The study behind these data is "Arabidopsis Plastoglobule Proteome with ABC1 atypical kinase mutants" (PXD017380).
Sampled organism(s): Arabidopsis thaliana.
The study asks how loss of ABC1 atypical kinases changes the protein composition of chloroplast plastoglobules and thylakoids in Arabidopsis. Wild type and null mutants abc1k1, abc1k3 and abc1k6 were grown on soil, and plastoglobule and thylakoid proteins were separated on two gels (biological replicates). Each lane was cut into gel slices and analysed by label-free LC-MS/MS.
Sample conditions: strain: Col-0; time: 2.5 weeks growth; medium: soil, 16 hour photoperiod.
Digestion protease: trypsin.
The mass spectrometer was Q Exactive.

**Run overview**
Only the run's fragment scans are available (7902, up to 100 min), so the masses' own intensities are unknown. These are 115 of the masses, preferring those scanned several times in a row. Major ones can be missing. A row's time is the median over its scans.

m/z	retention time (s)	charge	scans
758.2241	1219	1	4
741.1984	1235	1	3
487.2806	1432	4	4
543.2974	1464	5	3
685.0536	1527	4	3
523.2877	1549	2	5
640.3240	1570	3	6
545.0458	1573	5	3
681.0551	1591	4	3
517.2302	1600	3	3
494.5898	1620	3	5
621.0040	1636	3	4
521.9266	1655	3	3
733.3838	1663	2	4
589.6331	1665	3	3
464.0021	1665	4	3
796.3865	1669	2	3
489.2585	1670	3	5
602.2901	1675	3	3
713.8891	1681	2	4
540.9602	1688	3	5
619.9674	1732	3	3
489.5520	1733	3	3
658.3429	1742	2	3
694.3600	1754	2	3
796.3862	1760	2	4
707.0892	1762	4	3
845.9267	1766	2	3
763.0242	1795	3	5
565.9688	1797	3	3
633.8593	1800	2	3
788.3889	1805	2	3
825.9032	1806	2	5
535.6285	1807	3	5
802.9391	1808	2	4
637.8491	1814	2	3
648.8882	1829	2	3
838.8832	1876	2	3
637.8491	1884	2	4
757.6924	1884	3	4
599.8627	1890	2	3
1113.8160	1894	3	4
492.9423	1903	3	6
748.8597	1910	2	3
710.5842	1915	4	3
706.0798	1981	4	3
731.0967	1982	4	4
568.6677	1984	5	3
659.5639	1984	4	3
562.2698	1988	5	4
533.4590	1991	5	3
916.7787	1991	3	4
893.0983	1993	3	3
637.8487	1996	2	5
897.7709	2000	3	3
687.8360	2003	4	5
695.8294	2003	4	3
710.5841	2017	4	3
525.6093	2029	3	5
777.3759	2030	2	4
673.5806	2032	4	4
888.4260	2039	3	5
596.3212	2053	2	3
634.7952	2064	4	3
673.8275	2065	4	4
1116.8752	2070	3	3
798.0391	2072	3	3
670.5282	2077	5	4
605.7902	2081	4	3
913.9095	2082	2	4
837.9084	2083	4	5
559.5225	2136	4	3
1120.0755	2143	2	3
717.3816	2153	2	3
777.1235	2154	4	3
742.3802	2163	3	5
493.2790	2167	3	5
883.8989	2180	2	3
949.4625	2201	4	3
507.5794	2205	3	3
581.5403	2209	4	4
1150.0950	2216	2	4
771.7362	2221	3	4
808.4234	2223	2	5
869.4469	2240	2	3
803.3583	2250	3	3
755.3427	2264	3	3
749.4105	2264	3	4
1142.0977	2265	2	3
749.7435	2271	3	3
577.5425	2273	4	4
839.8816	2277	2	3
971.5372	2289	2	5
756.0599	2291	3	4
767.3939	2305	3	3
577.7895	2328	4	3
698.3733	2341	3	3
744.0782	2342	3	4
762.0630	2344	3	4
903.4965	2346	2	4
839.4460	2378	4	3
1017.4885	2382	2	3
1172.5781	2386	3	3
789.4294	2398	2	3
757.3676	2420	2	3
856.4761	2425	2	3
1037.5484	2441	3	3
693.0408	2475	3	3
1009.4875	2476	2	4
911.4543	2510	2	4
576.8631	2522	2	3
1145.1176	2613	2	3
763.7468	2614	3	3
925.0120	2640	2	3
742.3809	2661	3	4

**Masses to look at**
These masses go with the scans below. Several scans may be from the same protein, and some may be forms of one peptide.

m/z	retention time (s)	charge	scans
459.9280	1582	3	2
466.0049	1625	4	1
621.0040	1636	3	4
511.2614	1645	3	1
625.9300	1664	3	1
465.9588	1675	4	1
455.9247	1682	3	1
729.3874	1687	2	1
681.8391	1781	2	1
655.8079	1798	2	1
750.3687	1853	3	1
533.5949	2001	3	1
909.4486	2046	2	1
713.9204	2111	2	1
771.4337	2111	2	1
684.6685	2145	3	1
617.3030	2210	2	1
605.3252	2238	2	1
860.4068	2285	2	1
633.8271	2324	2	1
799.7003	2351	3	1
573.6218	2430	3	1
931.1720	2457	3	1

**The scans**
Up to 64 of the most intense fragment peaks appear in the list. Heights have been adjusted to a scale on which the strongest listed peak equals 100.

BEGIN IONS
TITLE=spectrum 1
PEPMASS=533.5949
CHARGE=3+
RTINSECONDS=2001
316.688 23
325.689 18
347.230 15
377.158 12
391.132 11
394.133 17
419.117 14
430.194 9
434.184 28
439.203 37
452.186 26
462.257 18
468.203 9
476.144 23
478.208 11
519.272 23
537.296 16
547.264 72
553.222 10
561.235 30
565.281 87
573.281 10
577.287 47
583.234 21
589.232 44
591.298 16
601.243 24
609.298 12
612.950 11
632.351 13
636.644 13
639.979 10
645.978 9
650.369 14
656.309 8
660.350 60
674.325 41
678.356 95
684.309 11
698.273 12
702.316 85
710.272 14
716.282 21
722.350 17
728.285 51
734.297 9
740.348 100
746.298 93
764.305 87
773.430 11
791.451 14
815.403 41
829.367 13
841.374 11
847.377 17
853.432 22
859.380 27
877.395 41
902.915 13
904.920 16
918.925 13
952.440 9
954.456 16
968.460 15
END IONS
First choice: EQHTLIIYDDLSK plus an aluminium ion in place of three protons (+23.958 Da), site not determined [very likely, 90%]
From: ATP synthase subunit alpha, chloroplastic (atpA, P56757)
Identified fragments: 746.30 [y6-H2O+]; 764.31 [y6+]; 877.40 [y7+]; 439.20 [y7++]; 859.38 [y7-H2O+]; 601.24 [y5+]; 583.23 [y5-H2O+]; 462.26 [y4+]; 591.30 [b5-H2O+]; 347.23 [y3+]; 377.16 [b3-H2O+]; 609.30 [b5+]; 478.21 [b4-H2O+]; 430.19 [y7-H2O++]

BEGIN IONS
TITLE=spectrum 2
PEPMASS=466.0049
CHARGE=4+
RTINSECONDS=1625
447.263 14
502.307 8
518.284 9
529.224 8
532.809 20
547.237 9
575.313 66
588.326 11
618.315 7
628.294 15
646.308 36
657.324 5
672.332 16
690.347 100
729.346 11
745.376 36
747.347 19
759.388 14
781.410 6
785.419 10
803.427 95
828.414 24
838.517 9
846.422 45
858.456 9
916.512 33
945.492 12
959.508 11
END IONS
First choice: VTVSKDDTVILDGAGDKK [near certain, 99%]
From: Chaperonin CPN60, mitochondrial (CPN60, P29197)
Identified fragments: 690.35 [y7+]; 803.43 [y8+]; 575.31 [y6+]; 846.42 [b8+]; 745.38 [b7+]; 916.51 [y9+]; 828.41 [b8-H2O+]; 672.33 [y7-H2O+]; 447.26 [y4+]; 945.49 [b9+]; 785.42 [y8-H2O+]; 781.41 [y15++]

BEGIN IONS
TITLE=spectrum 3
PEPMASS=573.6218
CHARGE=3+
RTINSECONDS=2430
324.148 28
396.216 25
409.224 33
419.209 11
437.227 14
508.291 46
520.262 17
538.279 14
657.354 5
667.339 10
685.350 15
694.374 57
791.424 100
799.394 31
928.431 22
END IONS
First choice: HWITFNEPWVFSR [near certain, 99%]
From: Beta-D-glucopyranosyl abscisate beta-glucosidase (BGLU18, Q9SE50) (or a close relative)
Identified fragments: 791.42 [y6+]; 694.37 [y5+]; 508.29 [y4+]; 409.22 [y3+]; 799.39 [b6+]; 324.15 [b2+]; 396.22 [y6++]; 928.43 [b7+]; 520.26 [internal-WVFS]; 685.35 [b5+]; 538.28 [b4+]; 437.23 [b3+]; 667.34 [b5-H2O+]; 657.35 [a5+]

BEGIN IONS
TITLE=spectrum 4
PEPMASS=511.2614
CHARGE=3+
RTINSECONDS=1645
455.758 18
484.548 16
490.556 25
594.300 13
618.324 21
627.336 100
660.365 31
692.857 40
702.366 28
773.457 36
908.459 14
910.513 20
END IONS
First choice: FMGANTHLSVQQAK [very likely, 90%]
From: Anthranilate phosphoribosyltransferase (At1g70570, F4I5H7)
Identified fragments: 627.34 [y12++]; 692.86 [y13++]; 773.46 [y7+]; 660.37 [y6+]; 618.32 [y12-H2O++]; 910.51 [y8+]; 455.76 [y8++]

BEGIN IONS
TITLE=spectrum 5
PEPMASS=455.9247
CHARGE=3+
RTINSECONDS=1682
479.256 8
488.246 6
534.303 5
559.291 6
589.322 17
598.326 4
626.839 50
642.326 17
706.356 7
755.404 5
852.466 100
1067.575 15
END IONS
First choice: LGQSKPIYNAFK [near certain, 99%]
From: Organellar oligopeptidase A, chloroplastic/mitochondrial (OOP, Q94AM1) (or a close relative)
Identified fragments: 852.47 [y7+]; 626.84 [y11++]; 642.33 [y5+]; 589.32 [y10-H2O++]; 1067.58 [y9+]; 479.26 [y4+]; 706.36 [internal-PIYNAF]; 559.29 [internal-PIYNA]; 534.30 [y9++]; 755.40 [y6+]; 598.33 [y10++]

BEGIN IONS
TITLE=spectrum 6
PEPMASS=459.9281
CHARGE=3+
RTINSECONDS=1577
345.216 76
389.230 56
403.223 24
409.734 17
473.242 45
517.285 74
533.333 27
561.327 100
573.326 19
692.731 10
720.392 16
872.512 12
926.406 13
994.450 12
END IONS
First choice: LGRPHPFIDPTK [very likely, 90%]
From: Protein PLASTID TRANSCRIPTIONALLY ACTIVE 12, chloroplastic (PTAC12, F4IHY7)
Identified fragments: 561.33 [b5+]; 345.22 [y3+]; 517.29 [b9++]; 473.24 [internal-PFID]; 533.33 [a5+]; 403.22 [b7++]; 573.33 [y5+]; 720.39 [y6+]

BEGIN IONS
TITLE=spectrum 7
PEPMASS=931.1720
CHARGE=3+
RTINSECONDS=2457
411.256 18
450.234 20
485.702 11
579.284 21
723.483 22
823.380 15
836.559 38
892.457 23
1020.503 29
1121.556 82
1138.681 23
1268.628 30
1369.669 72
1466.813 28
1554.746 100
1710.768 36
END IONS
First choice: AIKPTVLIGTSGVGQTFTQDVVETMAK [very likely, 90%]
From: NADP-dependent malic enzyme 4, chloroplastic (NADP-ME4, Q9CA83)
Identified fragments: 1554.75 [y14+]; 1121.56 [y10+]; 1369.67 [y12+]; 836.56 [b8+]; 1268.63 [y11+]; 1020.50 [y9+]; 892.46 [y8+]; 1138.68 [b12+]; 723.48 [b7+]; 579.28 [y5+]; 450.23 [y4+]

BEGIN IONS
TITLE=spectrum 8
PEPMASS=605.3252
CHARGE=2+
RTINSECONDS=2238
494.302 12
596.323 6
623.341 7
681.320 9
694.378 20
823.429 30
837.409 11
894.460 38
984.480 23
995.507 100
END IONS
First choice: TLTAEAESFLK [near certain, 99%]
From: ATP synthase subunit alpha, chloroplastic (atpA, P56757)
Identified fragments: 995.51 [y9+]; 894.46 [y8+]; 823.43 [y7+]; 694.38 [y6+]; 494.30 [y4+]; 623.34 [y5+]; 596.32 [parent-H2O++]

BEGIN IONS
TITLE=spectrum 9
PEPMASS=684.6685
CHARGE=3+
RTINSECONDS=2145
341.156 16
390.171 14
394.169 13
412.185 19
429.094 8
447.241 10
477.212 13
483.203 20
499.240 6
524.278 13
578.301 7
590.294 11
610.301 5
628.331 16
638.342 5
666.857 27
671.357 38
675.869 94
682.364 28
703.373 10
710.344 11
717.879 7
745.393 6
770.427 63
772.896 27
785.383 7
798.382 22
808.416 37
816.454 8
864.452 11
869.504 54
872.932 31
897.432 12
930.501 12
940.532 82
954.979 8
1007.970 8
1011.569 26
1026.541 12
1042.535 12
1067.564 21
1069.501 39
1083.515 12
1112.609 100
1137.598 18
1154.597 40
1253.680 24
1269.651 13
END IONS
First choice: SGYEAYQVSHNLLLSHAY [near certain, 99%]
From: Beta-D-glucopyranosyl abscisate beta-glucosidase (BGLU18, Q9SE50)
Identified fragments: 1154.60 [y10+]; 808.42 [y14++]; 872.93 [y15++]; 682.36 [y12-H2O++]; 772.90 [y13++]; 1253.68 [y11+]; 1067.56 [y9+]; 390.17 [y3+]; 477.21 [y4+]; 930.50 [y8+]; 590.29 [y5+]; 703.37 [y6+]; 816.45 [y7+]

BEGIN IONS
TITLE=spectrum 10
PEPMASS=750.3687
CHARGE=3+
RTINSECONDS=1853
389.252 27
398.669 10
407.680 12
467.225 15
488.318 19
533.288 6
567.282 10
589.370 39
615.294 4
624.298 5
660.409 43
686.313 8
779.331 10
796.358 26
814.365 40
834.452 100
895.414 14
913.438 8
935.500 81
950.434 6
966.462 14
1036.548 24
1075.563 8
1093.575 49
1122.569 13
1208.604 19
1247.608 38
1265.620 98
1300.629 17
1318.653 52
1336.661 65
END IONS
First choice: QVANATNDVAGDGTTC[+71.0371]ATVLTR [very likely, 90%]
From: Chaperonin CPN60, mitochondrial (CPN60, P29197) (or a close relative)
Identified fragments: 834.45 [y7+]; 1265.62 [y12+]; 935.50 [y8+]; 1336.66 [y13+]; 1318.65 [y13-H2O+]; 1093.58 [y10+]; 660.41 [y6+]; 814.37 [b8+]; 589.37 [y5+]; 1247.61 [y12-H2O+]; 389.25 [y3+]; 796.36 [b8-H2O+]; 1036.55 [y9+]; 1208.60 [y11+]; 488.32 [y4+]; 467.23 [b5-NH3+]; 895.41 [b9-H2O+]; 966.46 [b10-H2O+]; 567.28 [b6-H2O+]; 913.44 [b9+]; 1075.56 [y10-H2O+]; 624.30 [y12-H2O++]

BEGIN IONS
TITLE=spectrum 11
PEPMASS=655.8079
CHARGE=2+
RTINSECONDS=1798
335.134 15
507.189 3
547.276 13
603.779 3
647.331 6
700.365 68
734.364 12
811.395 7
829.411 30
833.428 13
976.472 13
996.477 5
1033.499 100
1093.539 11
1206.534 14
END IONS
First choice: NYGFEPTETPR [very likely, 90%]
From: Anthranilate phosphoribosyltransferase (At1g70570, F4I5H7)
Identified fragments: 1033.50 [y9+]; 700.37 [y6+]; 829.41 [y7+]; 335.13 [b3+]; 976.47 [y8+]; 811.40 [y7-H2O+]

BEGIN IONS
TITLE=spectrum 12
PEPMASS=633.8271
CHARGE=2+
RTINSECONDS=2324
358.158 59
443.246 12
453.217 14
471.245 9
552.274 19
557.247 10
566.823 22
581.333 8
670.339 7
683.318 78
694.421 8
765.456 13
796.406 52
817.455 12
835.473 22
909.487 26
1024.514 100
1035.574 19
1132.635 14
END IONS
First choice: LEDLLMVYDR [near certain, 99%]
From: F13K23.5 protein (F13K23.5, Q9LPW9)
Identified fragments: 1024.51 [y8+]; 683.32 [y5+]; 358.16 [b3+]; 796.41 [y6+]; 909.49 [y7+]; 552.27 [y4+]; 453.22 [y3+]; 471.25 [b4+]

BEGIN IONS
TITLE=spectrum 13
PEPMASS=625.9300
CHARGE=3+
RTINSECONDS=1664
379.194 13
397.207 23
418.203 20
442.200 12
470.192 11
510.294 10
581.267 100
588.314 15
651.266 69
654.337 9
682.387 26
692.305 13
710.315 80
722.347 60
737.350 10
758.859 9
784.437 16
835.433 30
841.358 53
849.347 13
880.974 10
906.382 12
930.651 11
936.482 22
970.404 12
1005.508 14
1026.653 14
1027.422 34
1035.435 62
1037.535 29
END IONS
First choice: KDEDYPTGEMEYENR [near certain, 99%]
From: Serine protease SPPA, chloroplastic (SPPA, Q9C9C0)
Identified fragments: 581.27 [y4+]; 710.32 [y5+]; 651.27 [b5+]; 1035.44 [b9+]; 841.36 [y6+]; 1027.42 [y8+]; 418.20 [y3+]; 692.31 [y5-H2O+]; 970.40 [y7+]; 906.38 [b8+]; 470.19 [b4-H2O+]

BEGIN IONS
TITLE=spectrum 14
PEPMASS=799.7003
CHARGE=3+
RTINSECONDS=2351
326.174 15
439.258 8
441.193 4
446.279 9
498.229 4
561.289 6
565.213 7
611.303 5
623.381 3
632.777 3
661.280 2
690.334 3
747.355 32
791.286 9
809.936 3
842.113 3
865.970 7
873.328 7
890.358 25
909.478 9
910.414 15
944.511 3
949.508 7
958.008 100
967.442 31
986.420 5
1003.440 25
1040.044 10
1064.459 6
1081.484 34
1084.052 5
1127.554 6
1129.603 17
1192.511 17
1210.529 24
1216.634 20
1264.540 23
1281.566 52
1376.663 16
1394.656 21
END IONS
First choice: DNYGDPEVIIAENGYGEDLGEK [near certain, 99%]
From: Beta-D-glucopyranosyl abscisate beta-glucosidase (BGLU18, Q9SE50)
Identified fragments: 1281.57 [y12+]; 1081.48 [y10+]; 747.36 [y7+]; 967.44 [y9+]; 890.36 [b8+]; 1003.44 [b9+]; 1210.53 [y11+]; 1264.54 [y12-NH3+]; 1394.66 [y13+]; 1192.51 [y11-H2O+]; 326.17 [internal-PEV]; 910.41 [y8+]; 791.29 [b7+]; 439.26 [internal-PEVI]; 873.33 [b8-NH3+]; 561.29 [y5+]; 1064.46 [y10-NH3+]; 986.42 [b9-NH3+]; 632.78 [y12-NH3++]; 623.38 [internal-PEVIIA]; 690.33 [y6+]

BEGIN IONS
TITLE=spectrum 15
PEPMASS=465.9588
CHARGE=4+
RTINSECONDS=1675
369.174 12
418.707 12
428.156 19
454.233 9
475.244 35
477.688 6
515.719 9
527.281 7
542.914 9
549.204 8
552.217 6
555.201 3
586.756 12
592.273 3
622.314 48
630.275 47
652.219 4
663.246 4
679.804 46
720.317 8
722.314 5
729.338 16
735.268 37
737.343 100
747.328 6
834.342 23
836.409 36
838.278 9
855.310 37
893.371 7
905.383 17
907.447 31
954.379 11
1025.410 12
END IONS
First choice: not identified

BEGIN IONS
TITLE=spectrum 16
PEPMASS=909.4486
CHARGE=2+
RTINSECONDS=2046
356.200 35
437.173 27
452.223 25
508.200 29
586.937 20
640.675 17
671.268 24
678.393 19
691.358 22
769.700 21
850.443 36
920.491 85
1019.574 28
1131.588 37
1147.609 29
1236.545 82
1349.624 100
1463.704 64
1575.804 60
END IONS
Against scan 9, the neutral mass is about 234.10 Da lighter. Moved by the same mass, divided by the ion's charge: that scan's y10+ to 920.49 (y8+ here), y11+ to 1019.57 (y9+ here), y14++ to 691.36 (y12++ here).
First choice: SGYEAYQVSHNLLLSH [near certain, 99%]
From: Beta-D-glucopyranosyl abscisate beta-glucosidase (BGLU18, Q9SE50)
Identified fragments: 1349.62 [b12+]; 920.49 [y8+]; 1236.55 [b11+]; 1575.80 [b14+]; 1147.61 [y10+]; 508.20 [b5+]; 1019.57 [y9+]; 437.17 [b4+]; 671.27 [b6+]; 691.36 [y12++]; 678.39 [y6-H2O+]

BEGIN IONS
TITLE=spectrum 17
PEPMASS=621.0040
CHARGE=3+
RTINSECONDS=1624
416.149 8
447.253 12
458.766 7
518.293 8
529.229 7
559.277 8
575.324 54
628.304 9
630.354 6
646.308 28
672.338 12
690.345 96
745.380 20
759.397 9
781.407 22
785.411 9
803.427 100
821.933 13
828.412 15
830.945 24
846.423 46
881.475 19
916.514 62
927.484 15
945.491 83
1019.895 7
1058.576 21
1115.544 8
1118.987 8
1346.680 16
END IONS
Same neutral mass as scan 2, at another charge and at about the same time. The peaks in common include that scan's b8+, b9+, y4+, y6+, y7+, y8+, y9+ and y15++.
First choice: VTVSKDDTVILDGAGDKK [near certain, 99%]
From: Chaperonin CPN60, mitochondrial (CPN60, P29197)
Identified fragments: 803.43 [y8+]; 690.35 [y7+]; 945.49 [b9+]; 916.51 [y9+]; 575.32 [y6+]; 846.42 [b8+]; 830.95 [y16++]; 781.41 [y15++]; 1058.58 [b10+]; 745.38 [b7+]; 881.48 [y17++]; 1346.68 [y13+]; 828.41 [b8-H2O+]; 927.48 [b9-H2O+]; 821.93 [y16-H2O++]; 672.34 [y7-H2O+]; 447.25 [y4+]; 785.41 [y8-H2O+]; 518.29 [y5+]; 458.77 [y9++]; 630.35 [b6+]

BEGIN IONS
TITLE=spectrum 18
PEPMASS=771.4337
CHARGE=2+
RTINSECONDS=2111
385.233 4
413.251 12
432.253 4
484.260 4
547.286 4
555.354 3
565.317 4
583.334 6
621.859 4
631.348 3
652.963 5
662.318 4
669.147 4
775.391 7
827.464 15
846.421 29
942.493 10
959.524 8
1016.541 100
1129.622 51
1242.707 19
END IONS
First choice: EAVLIGIALDDEKR [near certain, 99%]
From: Organellar oligopeptidase A, chloroplastic/mitochondrial (OOP, Q94AM1)
Identified fragments: 1016.54 [y9+]; 1129.62 [y10+]; 846.42 [y7+]; 1242.71 [y11+]; 942.49 [y8-NH3+]; 959.52 [y8+]; 775.39 [y6+]; 583.33 [b6+]; 547.29 [y4+]; 432.25 [y3+]; 662.32 [y5+]; 565.32 [y10++]; 621.86 [y11++]; 555.35 [a6+]

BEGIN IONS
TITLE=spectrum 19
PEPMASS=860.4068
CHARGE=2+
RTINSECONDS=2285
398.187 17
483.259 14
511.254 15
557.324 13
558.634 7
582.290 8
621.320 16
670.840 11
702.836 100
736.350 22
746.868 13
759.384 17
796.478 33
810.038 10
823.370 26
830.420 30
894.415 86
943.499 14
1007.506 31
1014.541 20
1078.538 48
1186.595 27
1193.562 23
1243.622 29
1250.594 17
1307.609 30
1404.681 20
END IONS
First choice: IDSPGGDALASDLM[+15.9949]WR [near certain, 98%]
From: Serine protease SPPA, chloroplastic (SPPA, Q9C9C0)
Identified fragments: 702.84 [y13++]; 894.42 [y7+]; 1078.54 [y9+]; 1007.51 [y8+]; 830.42 [y7-CH4SO+]; 1307.61 [y12+]; 1186.60 [y11-CH4SO+]; 823.37 [y6+]; 1193.56 [y10+]; 736.35 [y5+]; 1404.68 [y13+]; 1014.54 [y9-CH4SO+]; 1250.59 [y11+]; 759.38 [y6-CH4SO+]; 621.32 [y4+]; 511.25 [internal-PGGDAL]; 943.50 [y8-CH4SO+]; 557.32 [y4-CH4SO+]; 670.84 [y13-CH4SO++]

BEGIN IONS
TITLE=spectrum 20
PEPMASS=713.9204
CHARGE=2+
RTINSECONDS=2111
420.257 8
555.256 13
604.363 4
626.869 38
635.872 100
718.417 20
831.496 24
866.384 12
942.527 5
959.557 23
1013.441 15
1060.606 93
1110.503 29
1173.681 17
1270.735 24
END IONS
First choice: GVPLTQLNLASSVK [near certain, 99%]
From: Oxalate--CoA ligase (AAE3, Q9SMT7)
Identified fragments: 635.87 [y12++]; 1060.61 [y10+]; 626.87 [y12-H2O++]; 1270.74 [y12+]; 831.50 [y8+]; 959.56 [y9+]; 718.42 [y7+]; 1173.68 [y11+]; 942.53 [y9-NH3+]; 604.36 [y6+]

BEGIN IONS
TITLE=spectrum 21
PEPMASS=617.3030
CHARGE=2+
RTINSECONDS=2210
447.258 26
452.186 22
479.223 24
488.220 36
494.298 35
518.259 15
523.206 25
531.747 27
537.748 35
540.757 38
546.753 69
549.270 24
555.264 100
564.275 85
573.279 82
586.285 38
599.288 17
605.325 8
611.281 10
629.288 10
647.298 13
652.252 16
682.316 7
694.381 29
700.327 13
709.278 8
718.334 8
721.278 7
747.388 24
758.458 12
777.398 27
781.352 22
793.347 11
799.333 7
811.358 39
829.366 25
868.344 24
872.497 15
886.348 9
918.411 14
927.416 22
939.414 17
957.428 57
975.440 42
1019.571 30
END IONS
First choice: TLTAEAESFLK plus an aluminium ion in place of three protons (+23.958 Da), site not determined [toss-up, 40%]; else none of these [toss-up, 60%]
From: ATP synthase subunit alpha, chloroplastic (atpA, P56757), if the peptide is right
Identified fragments: 494.30 [y4+]; 829.37 [y7-H2O+]; 918.41 [y8+]; 647.30 [y5+]; 700.33 [y6-H2O+]; 629.29 [y5-H2O+]; 718.33 [y6+]

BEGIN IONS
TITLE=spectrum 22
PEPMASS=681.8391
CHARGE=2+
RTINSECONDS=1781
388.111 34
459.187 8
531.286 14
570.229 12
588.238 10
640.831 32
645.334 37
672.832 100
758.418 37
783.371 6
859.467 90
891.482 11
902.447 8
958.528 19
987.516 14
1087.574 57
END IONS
First choice: QM[+15.9949]EVTINGIGER [near certain, 99%]
From: 2-isopropylmalate synthase 1, chloroplastic (IPMS1, Q9LPR4)
Identified fragments: 672.83 [parent-H2O++]; 859.47 [y8+]; 1087.57 [y10+]; 758.42 [y7+]; 645.33 [y6+]; 388.11 [b3-NH3+]; 958.53 [y9+]; 531.29 [y5+]; 588.24 [b5-NH3+]

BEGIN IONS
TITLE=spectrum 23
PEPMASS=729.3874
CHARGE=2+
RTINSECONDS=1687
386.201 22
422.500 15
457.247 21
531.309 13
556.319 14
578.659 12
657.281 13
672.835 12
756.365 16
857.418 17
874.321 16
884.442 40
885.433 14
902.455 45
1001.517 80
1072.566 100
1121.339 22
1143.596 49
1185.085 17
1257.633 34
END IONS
First choice: VTNAAVQQDVDAVK [very likely, 90%]
From: 5-methyltetrahydropteroyltriglutamate--homocysteine methyltransferase 3, chloroplastic (MS3, Q0WNZ5)
Identified fragments: 1072.57 [y10+]; 1001.52 [y9+]; 1143.60 [y11+]; 902.46 [y8+]; 884.44 [y8-H2O+]; 1257.63 [y12+]; 386.20 [b4+]; 457.25 [b5+]; 885.43 [y8-NH3+]; 556.32 [b6+]; 531.31 [y5+]

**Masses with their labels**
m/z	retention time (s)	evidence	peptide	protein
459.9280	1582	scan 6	LGRPHPFIDPTK	PTAC12
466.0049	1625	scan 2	VTVSKDDTVILDGAGDKK	CPN60
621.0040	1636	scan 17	VTVSKDDTVILDGAGDKK	CPN60
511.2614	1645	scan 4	FMGANTHLSVQQAK	Anthranilate phosphoribosyltransferase (F4I5H7)
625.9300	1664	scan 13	KDEDYPTGEMEYENR	SPPA
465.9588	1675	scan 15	unknown	-
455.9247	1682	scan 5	LGQSKPIYNAFK	OOP (or a close relative)
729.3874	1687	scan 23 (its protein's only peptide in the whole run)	VTNAAVQQDVDAVK	MS3 (rests on one peptide)
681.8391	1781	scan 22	QM[+15.9949]EVTINGIGER	IPMS1
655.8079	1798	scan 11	NYGFEPTETPR	Anthranilate phosphoribosyltransferase (F4I5H7)
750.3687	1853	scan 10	QVANATNDVAGDGTTC[+71.0371]ATVLTR	CPN60 (or a close relative)
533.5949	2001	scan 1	EQHTLIIYDDLSK with an aluminium ion in place of three protons (+23.958 Da) (unlocalised)	atpA
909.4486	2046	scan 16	SGYEAYQVSHNLLLSH	BGLU18
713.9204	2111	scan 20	GVPLTQLNLASSVK	AAE3
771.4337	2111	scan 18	EAVLIGIALDDEKR	OOP
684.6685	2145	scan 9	SGYEAYQVSHNLLLSHAY	BGLU18
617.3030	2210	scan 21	TLTAEAESFLK with an aluminium ion in place of three protons (+23.958 Da); the site is not settled (only a guess)	atpA, if the peptide is right
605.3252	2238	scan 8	TLTAEAESFLK	atpA
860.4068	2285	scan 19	IDSPGGDALASDLM[+15.9949]WR	SPPA
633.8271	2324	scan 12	LEDLLMVYDR	F13K23.5
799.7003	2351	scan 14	DNYGDPEVIIAENGYGEDLGEK	BGLU18
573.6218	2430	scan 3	HWITFNEPWVFSR	BGLU18 (or a close relative)
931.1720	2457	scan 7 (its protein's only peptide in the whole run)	AIKPTVLIGTSGVGQTFTQDVVETMAK	NADP-ME4 (rests on one peptide)

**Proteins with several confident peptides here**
- Scans 1 and 8: 2 peptides of ATP synthase subunit alpha, chloroplastic (atpA, P56757). These scans cover residues 254-266 and 481-491 of its 507 residues. Scan 21 may belong here too.
- Scans 2, 10 and 17: 2 peptides of Chaperonin CPN60, mitochondrial (CPN60, P29197). These scans cover residues 106-127 and 353-370 of its 577 residues. 1 of the peptides could also come from a close relative.
- Scans 3, 9, 14 and 16: 4 peptides of Beta-D-glucopyranosyl abscisate beta-glucosidase (BGLU18, Q9SE50). These scans cover residues 201-213, 242-259 and 411-432 of its 528 residues. 1 of the peptides could also come from a close relative.
- Scans 4 and 11: 2 peptides of Anthranilate phosphoribosyltransferase (At1g70570, F4I5H7). These scans cover residues 354-367 and 545-555 of its 632 residues.
- Scans 5 and 18: 2 peptides of Organellar oligopeptidase A, chloroplastic/mitochondrial (OOP, Q94AM1). These scans cover residues 194-205 and 230-243 of its 791 residues. 1 of the peptides could also come from a close relative.
- Scans 13 and 19: 2 peptides of Serine protease SPPA, chloroplastic (SPPA, Q9C9C0). These scans cover residues 87-101 and 424-439 of its 677 residues.